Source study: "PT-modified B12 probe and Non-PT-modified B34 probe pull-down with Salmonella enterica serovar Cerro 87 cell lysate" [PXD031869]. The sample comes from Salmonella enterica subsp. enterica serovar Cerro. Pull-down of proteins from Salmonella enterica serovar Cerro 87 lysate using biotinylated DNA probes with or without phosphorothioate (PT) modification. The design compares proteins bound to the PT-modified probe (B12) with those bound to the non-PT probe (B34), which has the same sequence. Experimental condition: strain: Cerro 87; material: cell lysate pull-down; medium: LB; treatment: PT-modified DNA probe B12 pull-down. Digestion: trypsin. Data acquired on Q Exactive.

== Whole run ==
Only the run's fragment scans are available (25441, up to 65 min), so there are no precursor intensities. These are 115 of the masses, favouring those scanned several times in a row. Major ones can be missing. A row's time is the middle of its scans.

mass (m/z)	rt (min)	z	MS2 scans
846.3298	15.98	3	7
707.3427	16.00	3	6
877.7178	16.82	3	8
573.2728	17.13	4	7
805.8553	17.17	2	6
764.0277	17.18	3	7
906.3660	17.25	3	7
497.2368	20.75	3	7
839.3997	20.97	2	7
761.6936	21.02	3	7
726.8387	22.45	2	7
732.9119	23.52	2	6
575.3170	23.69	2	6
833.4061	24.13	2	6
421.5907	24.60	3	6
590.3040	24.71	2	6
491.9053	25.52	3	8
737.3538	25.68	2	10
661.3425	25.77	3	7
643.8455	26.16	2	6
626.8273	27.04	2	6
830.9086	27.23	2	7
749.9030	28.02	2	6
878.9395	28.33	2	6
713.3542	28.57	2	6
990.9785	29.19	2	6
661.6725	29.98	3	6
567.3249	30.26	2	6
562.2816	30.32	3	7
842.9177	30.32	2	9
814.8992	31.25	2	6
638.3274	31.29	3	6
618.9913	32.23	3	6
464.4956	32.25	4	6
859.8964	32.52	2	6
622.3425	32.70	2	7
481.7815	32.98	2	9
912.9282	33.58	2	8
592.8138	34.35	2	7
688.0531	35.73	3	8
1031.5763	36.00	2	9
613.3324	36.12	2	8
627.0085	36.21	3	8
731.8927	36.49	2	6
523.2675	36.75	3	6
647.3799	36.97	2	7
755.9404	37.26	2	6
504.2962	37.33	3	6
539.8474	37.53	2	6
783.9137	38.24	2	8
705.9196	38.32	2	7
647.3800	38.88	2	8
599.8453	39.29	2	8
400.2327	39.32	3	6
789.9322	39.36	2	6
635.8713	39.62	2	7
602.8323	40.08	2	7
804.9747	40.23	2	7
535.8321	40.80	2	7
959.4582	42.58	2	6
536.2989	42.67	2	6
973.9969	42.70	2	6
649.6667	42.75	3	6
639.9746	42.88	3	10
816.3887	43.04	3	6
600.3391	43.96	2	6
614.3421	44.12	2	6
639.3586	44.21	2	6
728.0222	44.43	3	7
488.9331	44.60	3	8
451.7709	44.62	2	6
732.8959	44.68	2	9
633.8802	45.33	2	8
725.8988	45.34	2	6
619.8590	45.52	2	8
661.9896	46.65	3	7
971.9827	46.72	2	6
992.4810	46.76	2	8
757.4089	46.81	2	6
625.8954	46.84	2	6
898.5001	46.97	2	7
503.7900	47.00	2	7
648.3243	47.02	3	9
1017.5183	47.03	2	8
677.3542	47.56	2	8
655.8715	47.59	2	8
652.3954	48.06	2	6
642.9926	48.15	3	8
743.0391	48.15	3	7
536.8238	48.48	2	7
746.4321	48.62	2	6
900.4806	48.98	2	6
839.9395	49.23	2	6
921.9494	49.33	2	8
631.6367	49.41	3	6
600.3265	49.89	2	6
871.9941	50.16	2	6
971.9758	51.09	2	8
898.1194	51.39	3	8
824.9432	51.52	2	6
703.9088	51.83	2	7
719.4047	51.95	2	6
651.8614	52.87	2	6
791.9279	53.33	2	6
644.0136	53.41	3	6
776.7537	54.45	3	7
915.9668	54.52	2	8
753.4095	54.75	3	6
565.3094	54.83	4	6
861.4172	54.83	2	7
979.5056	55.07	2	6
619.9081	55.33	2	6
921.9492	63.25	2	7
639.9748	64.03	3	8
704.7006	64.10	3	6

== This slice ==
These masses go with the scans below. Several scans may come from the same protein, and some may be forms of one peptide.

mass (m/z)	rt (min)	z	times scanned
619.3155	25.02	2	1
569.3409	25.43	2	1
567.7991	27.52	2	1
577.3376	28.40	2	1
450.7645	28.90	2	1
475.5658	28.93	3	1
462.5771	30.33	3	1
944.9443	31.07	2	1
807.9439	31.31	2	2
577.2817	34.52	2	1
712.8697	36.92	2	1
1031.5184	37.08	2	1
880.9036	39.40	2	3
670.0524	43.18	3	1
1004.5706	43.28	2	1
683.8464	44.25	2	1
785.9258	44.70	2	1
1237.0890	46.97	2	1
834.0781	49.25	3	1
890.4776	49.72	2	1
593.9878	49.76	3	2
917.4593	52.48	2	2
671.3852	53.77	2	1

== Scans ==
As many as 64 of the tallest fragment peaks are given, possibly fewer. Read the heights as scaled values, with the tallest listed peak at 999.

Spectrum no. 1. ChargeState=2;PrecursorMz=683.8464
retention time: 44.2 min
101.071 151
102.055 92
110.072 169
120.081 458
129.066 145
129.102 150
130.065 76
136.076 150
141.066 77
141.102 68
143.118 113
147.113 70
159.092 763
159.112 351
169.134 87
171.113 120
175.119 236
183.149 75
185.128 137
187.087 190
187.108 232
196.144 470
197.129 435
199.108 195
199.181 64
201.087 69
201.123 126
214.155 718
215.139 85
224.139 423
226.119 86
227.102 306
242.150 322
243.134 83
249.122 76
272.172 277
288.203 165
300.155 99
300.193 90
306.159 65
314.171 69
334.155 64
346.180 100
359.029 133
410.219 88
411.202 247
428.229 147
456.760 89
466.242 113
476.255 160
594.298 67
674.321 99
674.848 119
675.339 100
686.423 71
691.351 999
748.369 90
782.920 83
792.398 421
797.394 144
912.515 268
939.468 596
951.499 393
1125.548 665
Likeliest peptide: QLWFTPQGFSR (99%)
Peak labels:
- 691.35: y6
- 159.09: immonium W
- 214.16: a2
- 1125.55: y9
- 939.47: y8
- 120.08: immonium F
- 224.14: b2-H2O
- 792.40: y7
- 242.15: b2
- 411.20: b3-NH3
- 175.12: y1
- 199.11: int TP
- 101.07: a1
- 428.23: b3
- 171.11: int TP-CO
- 674.85: precursor-H2O 2+
- 466.24: y4
- 675.34: precursor-NH3 2+
- 346.18: y6 2+
- 674.32: y6-NH3
- 410.22: b3-H2O
- 226.12: int PQ
- 249.12: int FT
- 594.30: y5
- 306.16: int WF-CO
- 334.16: int WF

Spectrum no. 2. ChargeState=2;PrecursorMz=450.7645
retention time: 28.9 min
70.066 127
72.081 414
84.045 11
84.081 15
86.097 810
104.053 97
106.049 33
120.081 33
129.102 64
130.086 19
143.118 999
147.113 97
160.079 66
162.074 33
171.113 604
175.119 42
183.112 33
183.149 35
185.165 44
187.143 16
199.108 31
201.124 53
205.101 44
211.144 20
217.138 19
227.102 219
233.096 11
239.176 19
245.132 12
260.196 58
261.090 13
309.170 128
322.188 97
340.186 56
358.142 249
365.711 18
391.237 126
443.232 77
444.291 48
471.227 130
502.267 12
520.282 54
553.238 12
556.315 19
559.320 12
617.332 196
Likeliest peptide: AVLPEMIK (99%)
Peak labels:
- 143.12: a2
- 86.10: immonium L/I
- 171.11: b2
- 72.08: immonium V
- 358.14: int PEM
- 227.10: int PE
- 617.33: y5
- 471.23: int LPEM
- 309.17: y5 2+
- 70.07: immonium P
- 391.24: y3
- 147.11: y1
- 104.05: immonium M
- 129.10: y1-H2O
- 260.20: y2
- 340.19: int LPE
- 520.28: y4
- 183.15: int LP-CO
- 199.11: int PE-CO
- 211.14: int LP
- 130.09: y1-NH3
- 217.14: int MI-CO
- 365.71: y6 2+
- 84.08: immonium K-NH3
- 261.09: int EM
- 502.27: y4-H2O
- 245.13: int MI
- 233.10: int EM-CO
- 84.05: immonium E-H2O

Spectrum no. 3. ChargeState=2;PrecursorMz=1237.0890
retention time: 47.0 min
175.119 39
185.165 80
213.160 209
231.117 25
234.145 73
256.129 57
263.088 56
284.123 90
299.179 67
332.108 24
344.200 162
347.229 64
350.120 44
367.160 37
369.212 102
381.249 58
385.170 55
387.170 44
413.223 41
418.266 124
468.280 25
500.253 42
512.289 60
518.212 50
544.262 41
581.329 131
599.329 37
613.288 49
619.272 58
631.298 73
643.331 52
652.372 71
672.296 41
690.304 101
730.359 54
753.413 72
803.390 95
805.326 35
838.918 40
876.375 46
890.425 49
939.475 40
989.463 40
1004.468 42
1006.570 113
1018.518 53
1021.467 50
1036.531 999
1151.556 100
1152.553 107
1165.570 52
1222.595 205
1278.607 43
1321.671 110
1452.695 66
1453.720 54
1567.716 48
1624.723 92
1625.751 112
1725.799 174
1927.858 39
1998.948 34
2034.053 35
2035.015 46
Likeliest peptide: IVMMSSVTGDMVADPGETAYALSK (99%)
Peak labels:
- 1036.53: y10
- 213.16: b2
- 1222.60: y12
- 1725.80: y17
- 344.20: b3
- 581.33: y5
- 418.27: y4
- 1321.67: y13
- 1152.55: y11 13C
- 1151.56: y11
- 284.12: int ADP
- 185.17: a2
- 631.30: b6-H2O
- 234.15: y2
- 753.41: y7
- 652.37: y6
- 1452.70: y14
- 347.23: y3
- 619.27: int PGETAY
- 263.09: int MM
- 385.17: int PGET
- 730.36: b7-H2O
- 1018.52: y10-H2O
- 1021.47: b10
- 1567.72: y15
- 350.12: int MMS
- 544.26: b5-H2O
- 939.48: y9
- 1998.95: y20
- 231.12: int VM
- 332.11: int MMS-H2O

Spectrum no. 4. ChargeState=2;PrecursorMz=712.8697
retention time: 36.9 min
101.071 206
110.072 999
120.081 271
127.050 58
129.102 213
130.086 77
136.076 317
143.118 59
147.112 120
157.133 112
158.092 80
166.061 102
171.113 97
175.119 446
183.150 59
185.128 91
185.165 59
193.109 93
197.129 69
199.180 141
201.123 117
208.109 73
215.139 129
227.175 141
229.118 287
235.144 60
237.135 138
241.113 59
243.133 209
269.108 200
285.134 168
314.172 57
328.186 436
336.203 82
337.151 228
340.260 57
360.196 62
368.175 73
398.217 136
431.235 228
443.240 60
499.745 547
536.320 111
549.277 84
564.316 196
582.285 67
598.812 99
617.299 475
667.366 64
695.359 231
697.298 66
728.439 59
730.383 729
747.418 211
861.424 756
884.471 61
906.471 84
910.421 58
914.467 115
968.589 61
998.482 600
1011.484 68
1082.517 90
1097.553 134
Likeliest peptide: LDVVHMLGEAGGAR (99%)
Peak labels:
- 110.07: immonium H
- 861.42: y9
- 730.38: y8
- 998.48: y10
- 499.75: y10 2+
- 617.30: y7
- 175.12: y1
- 328.19: b3
- 229.12: b2
- 695.36: b6
- 431.24: y5
- 269.11: int HM
- 564.32: b5
- 237.14: int VH
- 1097.55: y11
- 201.12: a2
- 536.32: a5
- 598.81: y12 2+
- 171.11: int LG
- 549.28: y11 2+
- 336.20: int VVH
- 158.09: y1-NH3
- 368.18: int VHM
- 360.20: y4
- 241.11: int HM-CO
- 143.12: int LG-CO
- 314.17: int DVV

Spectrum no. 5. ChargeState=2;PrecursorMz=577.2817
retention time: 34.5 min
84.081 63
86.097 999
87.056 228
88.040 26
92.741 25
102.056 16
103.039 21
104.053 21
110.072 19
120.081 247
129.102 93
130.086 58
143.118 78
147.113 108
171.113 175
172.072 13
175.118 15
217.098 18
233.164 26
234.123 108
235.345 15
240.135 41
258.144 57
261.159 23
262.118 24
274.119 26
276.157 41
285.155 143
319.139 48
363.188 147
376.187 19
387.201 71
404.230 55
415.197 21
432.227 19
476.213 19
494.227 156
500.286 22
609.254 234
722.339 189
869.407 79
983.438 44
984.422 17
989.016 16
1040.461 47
Likeliest peptide: LGNFLDMSEK (99%)
Peak labels:
- 86.10: immonium L/I
- 120.08: immonium F
- 609.25: y5
- 87.06: immonium N
- 722.34: y6
- 171.11: b2
- 494.23: y4
- 363.19: y3
- 285.16: b3
- 147.11: y1
- 234.12: int NF-CO
- 129.10: y1-H2O
- 869.41: y7
- 143.12: a2
- 84.08: immonium K-NH3
- 130.09: y1-NH3
- 258.14: y2-H2O
- 404.23: a4
- 319.14: int GNF
- 1040.46: y9
- 983.44: y8
- 276.16: y2
- 233.16: int FL-CO
- 88.04: immonium D
- 262.12: int NF
- 261.16: int FL
- 104.05: immonium M
- 415.20: b4-NH3
- 476.21: y4-H2O
- 376.19: int FLD
- 432.23: b4
- 102.06: immonium E
- 172.07: int GN

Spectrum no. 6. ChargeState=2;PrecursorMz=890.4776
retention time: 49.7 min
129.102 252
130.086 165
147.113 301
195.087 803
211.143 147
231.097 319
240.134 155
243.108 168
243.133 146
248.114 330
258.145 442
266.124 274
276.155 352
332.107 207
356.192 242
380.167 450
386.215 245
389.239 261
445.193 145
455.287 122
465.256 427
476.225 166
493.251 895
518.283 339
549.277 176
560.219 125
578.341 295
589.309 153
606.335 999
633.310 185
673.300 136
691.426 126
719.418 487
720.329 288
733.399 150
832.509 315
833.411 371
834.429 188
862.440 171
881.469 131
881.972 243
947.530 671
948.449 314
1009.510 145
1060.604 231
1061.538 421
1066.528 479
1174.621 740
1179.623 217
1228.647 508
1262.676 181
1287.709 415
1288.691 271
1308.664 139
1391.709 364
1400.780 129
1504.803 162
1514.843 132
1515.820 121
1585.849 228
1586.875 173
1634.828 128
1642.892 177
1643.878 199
Likeliest peptide: HGANLILLDISDEIEK (99%)
Peak labels:
- 606.34: b6
- 493.25: b5
- 195.09: b2
- 1174.62: y10
- 947.53: b9
- 719.42: b7
- 380.17: b4
- 258.15: y2-H2O
- 465.26: b9-H2O 2+
- 1061.54: y9
- 1287.71: y11
- 833.41: y7
- 1391.71: b13
- 276.16: y2
- 518.28: y4
- 248.11: b3-H2O
- 832.51: b8
- 948.45: y8
- 147.11: y1
- 578.34: a6
- 720.33: y6
- 266.12: b3
- 389.24: y3
- 129.10: y1-H2O
- 881.97: precursor-NH3 2+
- 356.19: int GANL
- 1060.60: b10
- 1585.85: y14
- 332.11: int SDE
- 633.31: y5
- 1262.68: b12
- 1642.89: y15
- 243.11: int GAN
- 476.23: b5-NH3
- 130.09: y1-NH3
- 1504.80: b14
- 589.31: b6-NH3
- 243.13: int EI
- 445.19: int ISDE
- 1514.84: y13
- 881.47: precursor-H2O 2+
- 1400.78: y12
- 691.43: a7
- 455.29: int ILLD
Apparently also in the isolation window: TELEELGFEALYPNR/2 at m/z 890.94, with b2 231.10, y3 386.22, y4 549.28, y6 733.40, y7 862.44, y8 1009.51, y9 1066.53, y11 1308.66

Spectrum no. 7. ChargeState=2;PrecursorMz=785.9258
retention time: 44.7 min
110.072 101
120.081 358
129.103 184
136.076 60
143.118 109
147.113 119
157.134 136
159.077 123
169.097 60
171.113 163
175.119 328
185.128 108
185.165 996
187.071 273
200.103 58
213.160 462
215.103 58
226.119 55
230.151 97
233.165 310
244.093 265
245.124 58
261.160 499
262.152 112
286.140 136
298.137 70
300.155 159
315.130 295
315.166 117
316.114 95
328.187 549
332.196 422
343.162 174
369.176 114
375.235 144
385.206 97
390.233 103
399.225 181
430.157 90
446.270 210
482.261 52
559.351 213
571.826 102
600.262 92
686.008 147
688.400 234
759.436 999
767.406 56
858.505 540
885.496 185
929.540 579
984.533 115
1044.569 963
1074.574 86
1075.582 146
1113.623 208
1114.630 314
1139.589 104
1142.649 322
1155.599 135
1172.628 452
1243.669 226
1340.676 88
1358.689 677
Likeliest peptide: LVDAQDAVAELALSR (50%); else LVDAQDAVAELAISR (50%)
These differ only by I and L, which have the same mass.
Peak labels, assuming the first:
- 759.44: y7
- 185.17: a2
- 1044.57: y10
- 1358.69: y13
- 929.54: y9
- 328.19: b3
- 858.51: y8
- 213.16: b2
- 1172.63: y11
- 175.12: y1
- 315.13: int DAQ
- 187.07: int DA
- 244.09: int QD
- 688.40: y6
- 1243.67: y12
- 559.35: y5
- 446.27: y4
- 399.23: b4
- 171.11: int AV
- 300.16: int VAE
- 375.24: y3
- 157.13: int LA-CO
- 286.14: int VDA
- 1155.60: y11-NH3
- 159.08: int DA-CO
- 262.15: y2
- 143.12: int AV-CO
- 185.13: int LA
- 385.21: int AELA
- 430.16: int DAQD
- 1340.68: y13-H2O
- 200.10: int AQ
- 245.12: y2-NH3
- 215.10: int VD

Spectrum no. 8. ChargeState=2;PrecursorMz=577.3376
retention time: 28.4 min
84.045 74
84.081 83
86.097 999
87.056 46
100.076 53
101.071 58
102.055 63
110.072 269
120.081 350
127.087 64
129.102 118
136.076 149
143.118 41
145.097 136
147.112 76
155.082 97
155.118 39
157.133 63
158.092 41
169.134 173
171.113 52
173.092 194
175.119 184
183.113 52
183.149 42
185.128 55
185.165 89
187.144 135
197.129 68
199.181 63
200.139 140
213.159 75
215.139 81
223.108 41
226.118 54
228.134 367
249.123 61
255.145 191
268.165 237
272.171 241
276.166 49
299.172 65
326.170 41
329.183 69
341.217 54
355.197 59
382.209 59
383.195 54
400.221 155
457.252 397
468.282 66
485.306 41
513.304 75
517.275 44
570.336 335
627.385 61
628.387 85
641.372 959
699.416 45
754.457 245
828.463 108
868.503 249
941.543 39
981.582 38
Likeliest peptide: ATLNIALGQPR (99%)
Peak labels:
- 86.10: immonium L/I
- 641.37: y6
- 457.25: y4
- 228.13: int LN
- 570.34: y5
- 868.50: y8
- 272.17: y2
- 268.17: b3-H2O
- 173.09: b2
- 255.15: y2-NH3
- 175.12: y1
- 400.22: b4
- 200.14: int LN-CO
- 145.10: a2
- 187.14: int TL-CO
- 155.08: b2-H2O
- 215.14: int TL
- 513.30: b5
- 84.05: immonium Q-NH3
- 329.18: int TLN
- 197.13: int TL-H2O
- 299.17: int NIA
- 157.13: int IA-CO
- 382.21: b4-H2O
- 101.07: immonium Q
- 185.13: int IA
- 341.22: int LNI
- 226.12: int QP
- 383.20: b4-NH3
- 171.11: int LG
- 87.06: immonium N
- 158.09: y1-NH3
- 143.12: int LG-CO
- 485.31: a5
- 981.58: y9

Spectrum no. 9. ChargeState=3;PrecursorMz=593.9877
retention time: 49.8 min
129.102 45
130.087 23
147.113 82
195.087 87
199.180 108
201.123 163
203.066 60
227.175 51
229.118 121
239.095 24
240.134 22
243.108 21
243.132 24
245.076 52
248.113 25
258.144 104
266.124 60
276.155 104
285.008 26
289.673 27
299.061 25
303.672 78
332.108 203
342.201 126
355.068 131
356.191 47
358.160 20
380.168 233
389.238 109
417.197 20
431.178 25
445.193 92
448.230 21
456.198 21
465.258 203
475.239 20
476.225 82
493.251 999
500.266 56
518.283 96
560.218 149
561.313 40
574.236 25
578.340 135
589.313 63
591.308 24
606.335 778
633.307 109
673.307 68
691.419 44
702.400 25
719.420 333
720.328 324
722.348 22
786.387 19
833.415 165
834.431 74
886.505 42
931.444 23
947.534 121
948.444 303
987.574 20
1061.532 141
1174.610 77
Same neutral mass as scan 6, in a different charge state and at about the same time. Recurring here: that scan's y2, y3, y4, y5, y7, y8, y9 and y10.
Likeliest peptide: HGANLILLDISDEIEK (99%)
Peak labels:
- 493.25: b5
- 606.34: b6
- 719.42: b7
- 948.44: y8
- 380.17: b4
- 332.11: int SDE
- 465.26: b9-H2O 2+
- 833.42: y7
- 201.12: int IS
- 1061.53: y9
- 578.34: a6
- 342.20: int LLD
- 229.12: int LD
- 947.53: b9
- 633.31: y5
- 389.24: y3
- 199.18: int LI-CO
- 276.16: y2
- 258.14: y2-H2O
- 518.28: y4
- 445.19: int ISDE
- 195.09: b2
- 476.23: b5-NH3
- 147.11: y1
- 303.67: b6 2+
- 1174.61: y10
- 589.31: b6-NH3
- 266.12: b3
- 203.07: int SD
- 500.27: y4-H2O
- 245.08: int DE
- 227.18: int LI
- 356.19: int GANL
- 129.10: y1-H2O
- 691.42: a7
- 702.40: b7-NH3
- 248.11: b3-H2O
- 431.18: int DISD
- 243.13: int EI
- 130.09: y1-NH3
- 243.11: int GAN
- 358.16: int DEI
- 475.24: b5-H2O

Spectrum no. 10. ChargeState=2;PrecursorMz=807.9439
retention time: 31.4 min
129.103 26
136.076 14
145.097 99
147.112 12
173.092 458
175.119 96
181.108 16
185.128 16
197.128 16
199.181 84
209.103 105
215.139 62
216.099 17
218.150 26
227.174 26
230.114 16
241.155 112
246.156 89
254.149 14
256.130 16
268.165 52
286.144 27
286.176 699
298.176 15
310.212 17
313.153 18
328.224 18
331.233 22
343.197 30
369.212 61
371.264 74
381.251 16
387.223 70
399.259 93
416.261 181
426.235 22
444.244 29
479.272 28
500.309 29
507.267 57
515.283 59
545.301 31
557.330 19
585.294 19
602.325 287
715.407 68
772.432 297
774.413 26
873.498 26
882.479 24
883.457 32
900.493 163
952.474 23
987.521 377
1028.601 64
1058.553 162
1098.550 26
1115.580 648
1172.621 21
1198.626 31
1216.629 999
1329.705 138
Likeliest peptide: TALITGASQGIGEGIAR (99%)
Peak labels:
- 1216.63: y13
- 286.18: b3
- 1115.58: y12
- 173.09: b2
- 987.52: y10
- 772.43: y8
- 602.33: y6
- 416.26: y4
- 1058.55: y11
- 1329.71: y14
- 145.10: a2
- 175.12: y1
- 399.26: b4
- 246.16: y2
- 199.18: int LI-CO
- 371.26: a4
- 215.14: int IT
- 268.17: b3-H2O
- 883.46: b10-NH3
- 545.30: y5
- 1198.63: y13-H2O
- 343.20: int ITGA
- 500.31: b5
- 227.17: int LI
- 1098.55: y12-NH3
- 585.29: y6-NH3
- 557.33: b6
- 328.22: int LIT
- 216.10: int SQ
- 310.21: int LIT-H2O
- 381.25: b4-H2O
- 230.11: int TGA
- 197.13: int IT-H2O
- 185.13: int AL

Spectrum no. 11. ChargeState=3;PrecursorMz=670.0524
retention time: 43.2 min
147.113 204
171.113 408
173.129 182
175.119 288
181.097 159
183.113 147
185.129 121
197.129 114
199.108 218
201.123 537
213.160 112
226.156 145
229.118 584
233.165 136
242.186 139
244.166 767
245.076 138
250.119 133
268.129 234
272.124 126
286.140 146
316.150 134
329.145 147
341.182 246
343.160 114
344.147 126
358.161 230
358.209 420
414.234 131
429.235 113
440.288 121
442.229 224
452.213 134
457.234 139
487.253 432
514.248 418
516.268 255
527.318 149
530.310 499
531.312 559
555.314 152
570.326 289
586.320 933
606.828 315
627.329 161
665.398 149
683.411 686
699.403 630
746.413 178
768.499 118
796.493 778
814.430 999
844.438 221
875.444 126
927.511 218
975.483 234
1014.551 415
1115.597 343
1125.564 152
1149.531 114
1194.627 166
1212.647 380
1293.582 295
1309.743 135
Likeliest peptide: LKDGVGLLPTSLDIVENPK (90%)
Peak labels:
- 814.43: y7
- 586.32: y5
- 796.49: b8
- 244.17: y2
- 683.41: b7
- 699.40: y6
- 229.12: int LD
- 201.12: int SL
- 487.25: y4
- 358.21: y3
- 514.25: int PTSLD
- 1014.55: y9
- 171.11: int GL
- 1212.65: y11
- 1115.60: y10
- 606.83: y11 2+
- 570.33: b6
- 341.18: y3-NH3
- 268.13: int PTS-H2O
- 927.51: y8
- 199.11: b4-NH3 2+
- 147.11: y1
- 173.13: int SL-CO
- 1194.63: y11-H2O
- 665.40: b7-H2O
- 329.15: int DGVG
- 183.11: int SL-H2O
- 286.14: int PTS
- 226.16: y2-H2O
- 242.19: b2
- 1309.74: b13
- 316.15: int SLD
- 414.23: b4
- 272.12: int DGV
- 768.50: a8
- 343.16: int VEN
- 429.24: int SLDI
- 213.16: int IV

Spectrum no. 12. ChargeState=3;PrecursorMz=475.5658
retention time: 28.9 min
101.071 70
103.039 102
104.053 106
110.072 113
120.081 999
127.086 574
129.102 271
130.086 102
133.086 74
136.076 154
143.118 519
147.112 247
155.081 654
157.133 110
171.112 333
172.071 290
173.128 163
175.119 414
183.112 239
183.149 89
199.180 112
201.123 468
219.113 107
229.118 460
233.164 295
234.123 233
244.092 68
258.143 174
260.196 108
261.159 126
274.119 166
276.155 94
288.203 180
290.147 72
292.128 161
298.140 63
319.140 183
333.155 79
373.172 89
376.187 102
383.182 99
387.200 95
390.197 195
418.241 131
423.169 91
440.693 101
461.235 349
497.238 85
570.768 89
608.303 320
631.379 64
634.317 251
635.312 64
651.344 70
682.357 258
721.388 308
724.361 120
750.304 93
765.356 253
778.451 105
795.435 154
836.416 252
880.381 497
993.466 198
Against scan 5, the neutral mass is about 271.13 Da heavier. Recurring here: scan 5's b2. Shifted by that mass: that scan's y1 to 418.24 (y3 here), y3 to 634.32 (y5 here), y4 to 765.36 (y6 here), y5 to 880.38 (y7 here), y6 to 993.47 (y8 here).
Likeliest peptide: LGNFLDMSEKDR (99%)
Peak labels:
- 120.08: immonium F
- 143.12: a2
- 880.38: y7
- 175.12: y1
- 171.11: b2
- 765.36: y6
- 634.32: y5
- 993.47: y8
- 319.14: int GNF
- 418.24: y3
- 104.05: immonium M
- 376.19: int FLD
- 440.69: y7 2+
- 383.18: y6 2+
- 373.17: int EKD
- 570.77: y9 2+
- 497.24: y8 2+
- 290.15: y2

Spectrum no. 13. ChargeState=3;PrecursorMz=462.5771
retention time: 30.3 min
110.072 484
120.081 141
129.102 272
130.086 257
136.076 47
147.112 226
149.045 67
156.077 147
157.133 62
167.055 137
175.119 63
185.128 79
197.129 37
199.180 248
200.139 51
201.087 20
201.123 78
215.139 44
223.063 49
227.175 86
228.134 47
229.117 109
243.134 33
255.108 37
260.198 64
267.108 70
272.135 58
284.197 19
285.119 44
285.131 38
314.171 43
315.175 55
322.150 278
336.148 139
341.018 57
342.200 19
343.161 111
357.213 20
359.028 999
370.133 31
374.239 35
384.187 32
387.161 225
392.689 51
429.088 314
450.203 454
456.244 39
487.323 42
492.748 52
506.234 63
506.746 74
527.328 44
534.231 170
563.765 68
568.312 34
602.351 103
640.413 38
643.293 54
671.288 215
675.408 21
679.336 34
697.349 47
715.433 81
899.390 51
Likeliest peptide: DRDFHIDINIK (99%)
Peak labels:
- 110.07: immonium H
- 450.20: b7 2+
- 129.10: y1-H2O
- 130.09: y1-NH3
- 147.11: y1
- 387.16: b3
- 671.29: b5
- 534.23: b4
- 120.08: immonium F
- 336.15: b5 2+
- 343.16: int DIN
- 229.12: int ID
- 602.35: y5
- 715.43: y6
- 201.12: int ID-CO
- 506.75: b8 2+
- 563.77: b9 2+
- 260.20: y2
- 506.23: a4
- 272.14: b2
- 643.29: a5
- 392.69: b6 2+
- 899.39: b7
- 200.14: int IN-CO
- 228.13: int IN
- 487.32: y4
- 456.24: int IDIN
- 285.13: int FH
- 255.11: b2-NH3
- 374.24: y3
- 370.13: b3-NH3
- 357.21: y3-NH3
- 342.20: int IDI

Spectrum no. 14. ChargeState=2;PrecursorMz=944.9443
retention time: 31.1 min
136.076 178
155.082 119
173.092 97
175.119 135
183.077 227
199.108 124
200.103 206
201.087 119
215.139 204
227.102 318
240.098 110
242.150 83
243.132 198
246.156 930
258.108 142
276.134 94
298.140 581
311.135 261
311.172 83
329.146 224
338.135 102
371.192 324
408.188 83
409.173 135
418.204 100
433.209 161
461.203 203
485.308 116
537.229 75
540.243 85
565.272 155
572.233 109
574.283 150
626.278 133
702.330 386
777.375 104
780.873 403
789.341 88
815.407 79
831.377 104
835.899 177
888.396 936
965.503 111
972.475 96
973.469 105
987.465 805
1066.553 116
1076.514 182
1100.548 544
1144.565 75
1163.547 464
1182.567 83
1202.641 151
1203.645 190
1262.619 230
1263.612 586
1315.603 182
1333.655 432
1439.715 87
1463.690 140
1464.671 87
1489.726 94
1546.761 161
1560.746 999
Likeliest peptide: EAQPEAYIVGEHFGDAR (99%)
Peak labels:
- 1560.75: y14
- 888.40: y8
- 246.16: y2
- 987.47: y9
- 1263.61: y11
- 298.14: int PEA
- 1100.55: y10
- 780.87: y14 2+
- 702.33: y6
- 227.10: int PE
- 311.14: b3-H2O
- 183.08: b2-H2O
- 329.15: b3
- 200.10: int AQ
- 461.20: int PEAY
- 136.08: immonium Y
- 835.90: y15-H2O 2+
- 565.27: y5
- 574.28: int PEAYI
- 1463.69: y13
- 175.12: y1
- 409.17: b4-NH3
- 626.28: b6
- 199.11: int PE-CO
- 201.09: b2
- 831.38: y7
- 418.20: y4
- 173.09: a2
- 789.34: b7
- 408.19: b4-H2O
- 537.23: b5-H2O

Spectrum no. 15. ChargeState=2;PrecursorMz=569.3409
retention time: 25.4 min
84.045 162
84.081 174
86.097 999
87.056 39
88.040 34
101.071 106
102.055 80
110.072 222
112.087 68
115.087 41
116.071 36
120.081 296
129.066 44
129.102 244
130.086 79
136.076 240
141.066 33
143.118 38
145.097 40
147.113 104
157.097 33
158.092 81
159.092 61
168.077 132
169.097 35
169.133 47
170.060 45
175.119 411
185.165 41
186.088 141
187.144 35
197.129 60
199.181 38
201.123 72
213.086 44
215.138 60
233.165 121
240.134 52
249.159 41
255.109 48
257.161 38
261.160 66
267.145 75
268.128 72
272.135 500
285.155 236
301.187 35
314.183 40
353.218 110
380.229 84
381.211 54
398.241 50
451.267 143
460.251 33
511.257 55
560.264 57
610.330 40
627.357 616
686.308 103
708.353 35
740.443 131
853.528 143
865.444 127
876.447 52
Likeliest peptide: QGVIIPAANVR (99%)
Peak labels:
- 86.10: immonium L/I
- 627.36: y6
- 175.12: y1
- 129.10: int GV-CO
- 285.16: b3
- 84.05: immonium Q-NH3
- 853.53: y8
- 186.09: b2
- 168.08: b2-H2O
- 740.44: y7
- 353.22: int IPAA
- 101.07: a1
- 380.23: b4-H2O
- 158.09: a2
- 267.15: b3-H2O
- 268.13: b3-NH3
- 112.09: immonium R-NH3
- 381.21: b4-NH3
- 240.13: int PAA
- 398.24: b4
- 314.18: y6 2+
- 610.33: y6-NH3
- 87.06: immonium N
- 257.16: a3
- 169.10: int PA
- 157.10: int GV

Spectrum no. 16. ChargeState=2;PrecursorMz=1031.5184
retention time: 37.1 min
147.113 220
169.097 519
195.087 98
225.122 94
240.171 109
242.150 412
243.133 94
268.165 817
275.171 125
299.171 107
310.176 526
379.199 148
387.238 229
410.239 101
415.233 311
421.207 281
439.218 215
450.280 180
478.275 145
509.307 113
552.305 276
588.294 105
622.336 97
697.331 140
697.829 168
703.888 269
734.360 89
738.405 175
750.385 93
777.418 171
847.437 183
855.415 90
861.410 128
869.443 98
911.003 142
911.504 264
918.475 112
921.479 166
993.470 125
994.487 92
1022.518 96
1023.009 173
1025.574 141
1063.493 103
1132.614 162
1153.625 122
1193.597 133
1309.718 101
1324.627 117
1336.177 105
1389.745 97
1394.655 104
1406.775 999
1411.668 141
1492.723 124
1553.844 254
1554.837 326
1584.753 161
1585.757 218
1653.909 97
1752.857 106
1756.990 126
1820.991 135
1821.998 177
Likeliest peptide: not identified

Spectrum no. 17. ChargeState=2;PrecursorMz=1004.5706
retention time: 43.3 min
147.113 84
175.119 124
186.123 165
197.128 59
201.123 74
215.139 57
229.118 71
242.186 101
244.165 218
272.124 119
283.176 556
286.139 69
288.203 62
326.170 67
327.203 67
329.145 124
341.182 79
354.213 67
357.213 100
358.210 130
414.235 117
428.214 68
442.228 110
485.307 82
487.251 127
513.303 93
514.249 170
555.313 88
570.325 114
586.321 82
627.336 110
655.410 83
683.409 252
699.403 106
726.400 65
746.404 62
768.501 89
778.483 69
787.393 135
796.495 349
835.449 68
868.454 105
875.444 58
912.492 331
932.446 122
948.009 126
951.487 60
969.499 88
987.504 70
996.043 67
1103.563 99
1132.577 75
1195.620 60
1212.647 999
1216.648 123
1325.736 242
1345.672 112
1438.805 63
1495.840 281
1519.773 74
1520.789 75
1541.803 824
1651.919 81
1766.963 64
Same neutral mass as scan 11, in a different charge state and at about the same time. Shared peaks include scan 11's b8, y1, y2, y3, y4, y5, y6 and y11.
Likeliest peptide: LKDGVGLLPTSLDIVENPK (99%)
Peak labels:
- 1212.65: y11
- 796.50: b8
- 1495.84: y14
- 683.41: b7
- 1325.74: y12
- 244.17: y2
- 514.25: int PTSLD
- 358.21: y3
- 487.25: y4
- 329.15: int DGVG
- 272.12: int DGV
- 414.24: b4
- 570.33: b6
- 627.34: int PTSLDI
- 699.40: y6
- 242.19: b2
- 357.21: b3
- 513.30: b5
- 768.50: a8
- 147.11: y1
- 655.41: a7
- 485.31: a5
- 586.32: y5
- 1651.92: y16
- 341.18: y3-NH3
- 201.12: int SL
- 229.12: int LD
- 778.48: b8-H2O
- 286.14: int PTS
- 327.20: int GVGL
- 1766.96: y17
- 1438.81: y13
- 1195.62: y11-NH3

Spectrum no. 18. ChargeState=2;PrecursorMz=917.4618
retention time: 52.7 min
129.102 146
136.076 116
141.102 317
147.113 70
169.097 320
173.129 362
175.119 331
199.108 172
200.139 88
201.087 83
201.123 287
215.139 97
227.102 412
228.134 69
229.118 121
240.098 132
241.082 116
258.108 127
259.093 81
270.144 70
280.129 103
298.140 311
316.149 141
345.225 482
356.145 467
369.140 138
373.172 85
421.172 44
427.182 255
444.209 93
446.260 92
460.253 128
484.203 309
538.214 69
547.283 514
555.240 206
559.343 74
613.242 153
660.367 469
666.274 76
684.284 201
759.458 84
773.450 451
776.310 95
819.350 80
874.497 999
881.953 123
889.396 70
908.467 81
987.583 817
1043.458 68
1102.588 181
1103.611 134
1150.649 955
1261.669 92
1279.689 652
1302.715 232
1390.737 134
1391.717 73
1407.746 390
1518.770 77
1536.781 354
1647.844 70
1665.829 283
Likeliest peptide: APEEQEYLTLLSDAVR (99%)
Peak labels:
- 874.50: y8
- 1150.65: y10
- 987.58: y9
- 1279.69: y11
- 547.28: y5
- 345.23: y3
- 660.37: y6
- 356.15: int PEE
- 773.45: y7
- 227.10: int PE
- 1407.75: y12
- 173.13: int LS-CO
- 1536.78: y13
- 175.12: y1
- 169.10: b2
- 141.10: a2
- 298.14: b3
- 484.20: int PEEQ
- 201.12: int LS
- 1665.83: y14
- 427.18: b4
- 555.24: b5
- 684.28: b6
- 199.11: int PE-CO
- 613.24: int PEEQE
- 316.15: int LSD
- 240.10: int EQ-H2O
- 460.25: y4
- 258.11: int EQ
- 881.95: y15 2+
- 136.08: immonium Y
- 241.08: int EE-H2O
- 280.13: b3-H2O
- 215.14: int LT
- 776.31: int PEEQEY
- 1261.67: y11-H2O
- 373.17: int SDAV
- 908.47: precursor-H2O 2+
- 259.09: int EE
- 1518.77: y13-H2O
- 666.27: b6-H2O
- 270.14: a3
- 538.21: b5-NH3
- 1043.46: b9-H2O
- 421.17: int QEY

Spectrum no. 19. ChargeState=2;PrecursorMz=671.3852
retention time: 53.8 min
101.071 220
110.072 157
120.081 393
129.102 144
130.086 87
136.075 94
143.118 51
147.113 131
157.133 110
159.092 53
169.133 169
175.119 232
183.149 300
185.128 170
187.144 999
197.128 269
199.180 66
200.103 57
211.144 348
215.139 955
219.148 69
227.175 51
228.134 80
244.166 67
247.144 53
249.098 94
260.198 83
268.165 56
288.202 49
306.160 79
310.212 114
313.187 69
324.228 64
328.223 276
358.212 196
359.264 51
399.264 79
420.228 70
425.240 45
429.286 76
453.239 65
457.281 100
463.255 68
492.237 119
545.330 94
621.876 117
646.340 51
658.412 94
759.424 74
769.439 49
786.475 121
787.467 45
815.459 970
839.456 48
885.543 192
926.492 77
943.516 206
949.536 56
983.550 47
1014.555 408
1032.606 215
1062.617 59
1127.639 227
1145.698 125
Likeliest peptide: TLLAQPLLWMR (90%)
Peak labels:
- 187.14: a2
- 815.46: y6
- 215.14: b2
- 1014.56: y8
- 211.14: int PL
- 183.15: int PL-CO
- 328.22: b3
- 197.13: b2-H2O
- 175.12: y1
- 1127.64: y9
- 101.07: immonium Q
- 943.52: y7
- 185.13: int LA
- 492.24: y3
- 310.21: b3-H2O
- 157.13: int LA-CO
- 399.26: b4
- 306.16: y2
- 926.49: y7-NH3
- 313.19: int LAQ
- 199.18: int LL-CO
- 324.23: int PLL
- 200.10: int AQ
- 159.09: immonium W
- 227.18: int LL
Apparently also in the isolation window: VPLFVQIGEVIK/2 at m/z 671.41, with y1 147.11, y2 260.20, y3 359.26, b4 457.28, y5 545.33, y6 658.41, y7 786.48, y8 885.54, b9 983.55, y9 1032.61, y10 1145.70

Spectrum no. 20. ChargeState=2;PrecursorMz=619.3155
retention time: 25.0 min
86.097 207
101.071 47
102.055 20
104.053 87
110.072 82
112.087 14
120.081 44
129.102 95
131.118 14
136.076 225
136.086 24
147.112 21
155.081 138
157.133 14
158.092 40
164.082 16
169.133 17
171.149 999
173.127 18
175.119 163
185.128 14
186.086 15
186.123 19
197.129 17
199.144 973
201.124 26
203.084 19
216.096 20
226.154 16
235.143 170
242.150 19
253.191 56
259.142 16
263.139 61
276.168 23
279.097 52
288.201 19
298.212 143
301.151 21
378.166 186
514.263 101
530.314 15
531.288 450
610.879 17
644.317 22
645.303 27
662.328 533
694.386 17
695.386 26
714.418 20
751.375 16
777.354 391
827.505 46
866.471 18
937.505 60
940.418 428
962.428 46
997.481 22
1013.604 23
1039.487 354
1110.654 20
Likeliest peptide: VVVYDMPGTTR (99%)
Peak labels:
- 171.15: a2
- 199.14: b2
- 662.33: y6
- 531.29: y5
- 940.42: y8
- 777.35: y7
- 1039.49: y9
- 136.08: immonium Y
- 378.17: int VYD
- 235.14: int VY-CO
- 175.12: y1
- 298.21: b3
- 155.08: int PG
- 514.26: y5-NH3
- 104.05: immonium M
- 263.14: int VY
- 279.10: int YD
- 158.09: y1-NH3
- 645.30: y6-NH3
- 276.17: y2
- 644.32: y6-H2O
- 259.14: y2-NH3
- 112.09: immonium R-NH3

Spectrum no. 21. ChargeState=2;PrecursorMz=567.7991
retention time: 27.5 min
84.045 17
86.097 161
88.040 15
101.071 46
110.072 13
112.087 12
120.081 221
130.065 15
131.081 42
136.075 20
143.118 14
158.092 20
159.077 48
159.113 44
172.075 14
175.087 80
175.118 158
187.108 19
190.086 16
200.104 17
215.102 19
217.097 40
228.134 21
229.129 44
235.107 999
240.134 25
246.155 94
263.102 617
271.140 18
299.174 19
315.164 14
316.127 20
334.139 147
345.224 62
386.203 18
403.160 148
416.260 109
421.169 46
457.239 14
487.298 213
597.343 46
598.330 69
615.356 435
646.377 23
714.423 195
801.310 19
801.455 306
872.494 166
Likeliest peptide: DFASVQAAVAR (99%)
Peak labels:
- 235.11: a2
- 263.10: b2
- 615.36: y6
- 801.46: y8
- 120.08: immonium F
- 487.30: y5
- 714.42: y7
- 872.49: y9
- 175.12: y1
- 403.16: b4-H2O
- 334.14: b3
- 416.26: y4
- 246.16: y2
- 598.33: y6-NH3
- 345.22: y3
- 159.08: int AS
- 421.17: b4
- 101.07: immonium Q
- 159.11: int SV-CO
- 229.13: y2-NH3
- 131.08: int AS-CO
- 228.13: int VQ
- 316.13: b3-H2O
- 158.09: y1-NH3
- 187.11: int SV
- 386.20: int ASVQ
- 271.14: int QAA
- 84.05: immonium Q-NH3
- 200.10: int QA
- 88.04: a1
- 315.16: int SVQ
- 112.09: immonium R-NH3

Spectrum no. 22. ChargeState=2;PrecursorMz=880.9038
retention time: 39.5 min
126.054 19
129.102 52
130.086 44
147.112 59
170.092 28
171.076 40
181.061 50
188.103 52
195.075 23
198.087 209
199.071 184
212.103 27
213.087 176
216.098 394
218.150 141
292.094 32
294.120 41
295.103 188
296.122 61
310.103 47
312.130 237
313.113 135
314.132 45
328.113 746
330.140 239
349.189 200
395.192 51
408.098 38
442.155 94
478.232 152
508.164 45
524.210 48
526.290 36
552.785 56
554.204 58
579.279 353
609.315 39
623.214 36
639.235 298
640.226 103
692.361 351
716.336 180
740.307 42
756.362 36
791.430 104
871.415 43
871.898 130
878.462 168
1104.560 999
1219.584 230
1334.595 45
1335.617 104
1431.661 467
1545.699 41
Likeliest peptide: QSNPDDPESVLTEMAK (99%)
Peak labels:
- 1104.56: y10
- 328.11: int PDD
- 1431.66: y13
- 216.10: b2
- 579.28: y5
- 692.36: y6
- 639.24: b6-H2O
- 330.14: b3
- 312.13: b3-H2O
- 1219.58: y11
- 198.09: b2-H2O
- 349.19: y3
- 199.07: b2-NH3
- 716.34: y13 2+
- 213.09: int PD
- 878.46: y8
- 478.23: y4
- 218.15: y2
- 313.11: b3-NH3
- 871.90: precursor-H2O 2+
- 791.43: y7
- 442.16: int NPDD
- 296.12: int PES-H2O
- 147.11: y1
- 554.20: int PDDPE
- 552.79: y10 2+
- 129.10: y1-H2O
- 188.10: a2
- 524.21: b5-H2O
- 314.13: int PES
- 130.09: y1-NH3
- 1545.70: y14
- 212.10: int NP

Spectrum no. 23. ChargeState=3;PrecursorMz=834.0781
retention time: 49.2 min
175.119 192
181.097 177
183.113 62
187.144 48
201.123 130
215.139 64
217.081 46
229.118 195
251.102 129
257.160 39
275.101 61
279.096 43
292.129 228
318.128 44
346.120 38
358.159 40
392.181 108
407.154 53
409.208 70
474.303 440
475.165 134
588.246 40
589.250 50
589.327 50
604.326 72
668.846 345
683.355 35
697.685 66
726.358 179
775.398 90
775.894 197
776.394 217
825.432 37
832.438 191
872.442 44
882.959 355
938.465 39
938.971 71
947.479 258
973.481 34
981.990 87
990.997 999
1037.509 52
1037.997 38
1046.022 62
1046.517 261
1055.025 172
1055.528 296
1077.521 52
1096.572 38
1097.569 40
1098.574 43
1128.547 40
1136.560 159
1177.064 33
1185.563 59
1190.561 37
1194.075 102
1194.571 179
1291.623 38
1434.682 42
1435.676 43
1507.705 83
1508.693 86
Likeliest peptide: LDYQSETLVDEIYRGEDSIVR (99%)
Peak labels:
- 991.00: y17 2+
- 474.30: y4
- 882.96: y15 2+
- 668.85: y11 2+
- 1055.53: y18 2+ 13C
- 1046.52: y18-NH3 2+
- 947.48: y16 2+
- 292.13: int YQ
- 776.39: y13 2+ 13C
- 775.89: y13 2+
- 229.12: b2
- 175.12: y1
- 832.44: y14 2+
- 1194.57: y20 2+ 13C
- 726.36: y12 2+
- 1055.03: y18 2+
- 1136.56: y19 2+
- 201.12: a2
- 251.10: int DY-CO
- 392.18: b3
- 1194.08: y20 2+
- 775.40: y7
- 981.99: y17-H2O 2+
- 604.33: y10 2+
- 938.97: y16-NH3 2+
- 215.14: int TL
- 1046.02: y18-H2O 2+
- 1185.56: y20-NH3 2+
- 407.15: int DYQ
- 1077.52: y9-NH3
- 589.33: y5
- 187.14: int TL-CO
- 217.08: int SE
- 318.13: int SET
- 1435.68: y12-NH3 13C
- 279.10: int DY
- 1434.68: y12-NH3
- 358.16: int DEI
- 257.16: y2-NH3

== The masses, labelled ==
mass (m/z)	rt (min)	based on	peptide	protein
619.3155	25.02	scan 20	VVVYDMPGTTR	der
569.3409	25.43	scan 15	QGVIIPAANVR	endopeptidase La (A0A2T9Q630)
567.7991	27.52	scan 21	DFASVQAAVAR	ucpA
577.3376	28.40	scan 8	ATLNIALGQPR	malZ
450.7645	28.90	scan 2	AVLPEMIK	ucpA
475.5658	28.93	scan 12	LGNFLDMSEKDR	a variant or close relative of ucpA
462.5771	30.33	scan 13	DRDFHIDINIK	ucpA
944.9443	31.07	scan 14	EAQPEAYIVGEHFGDAR	malZ
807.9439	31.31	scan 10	TALITGASQGIGEGIAR	ucpA
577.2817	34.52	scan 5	LGNFLDMSEK	a variant or close relative of ucpA
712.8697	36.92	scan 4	LDVVHMLGEAGGAR	malZ
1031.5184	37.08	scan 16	unlabelled	-
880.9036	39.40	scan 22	QSNPDDPESVLTEMAK	ucpA
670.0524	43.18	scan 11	LKDGVGLLPTSLDIVENPK	metQ
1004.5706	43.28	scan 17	LKDGVGLLPTSLDIVENPK	metQ
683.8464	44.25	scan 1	QLWFTPQGFSR	malZ
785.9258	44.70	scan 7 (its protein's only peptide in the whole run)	LVDAQDAVAELALSR (I or L uncertain)	Fructokinase (A0A2T9Q8K1) (rests on one peptide)
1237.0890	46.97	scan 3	IVMMSSVTGDMVADPGETAYALSK	ucpA
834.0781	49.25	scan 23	LDYQSETLVDEIYRGEDSIVR	malZ
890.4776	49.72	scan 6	HGANLILLDISDEIEK	ucpA
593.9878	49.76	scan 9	HGANLILLDISDEIEK	ucpA
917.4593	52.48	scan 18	APEEQEYLTLLSDAVR	endopeptidase La (A0A2T9Q630)
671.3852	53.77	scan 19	TLLAQPLLWMR	endopeptidase La (A0A2T9Q630)

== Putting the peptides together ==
- Scans 1, 4, 8, 14 and 23: 5 peptides of Maltodextrin glucosidase (malZ, A0A2T9Q8M6). These scans cover residues 66-76, 89-99, 301-321, 335-348 and 363-379 of its 605 residues.
- Scans 2, 3, 5, 6, 9, 10, 12, 13, 21 and 22: 9 peptides of Oxidoreductase UcpA (ucpA, P0A2D1) or of its close relatives.
- Scans 15, 18 and 19: 3 peptides of endopeptidase La (A6E75_13055, A0A2T9Q630). These scans cover residues 63-78, 160-170 and 498-508 of its 586 residues.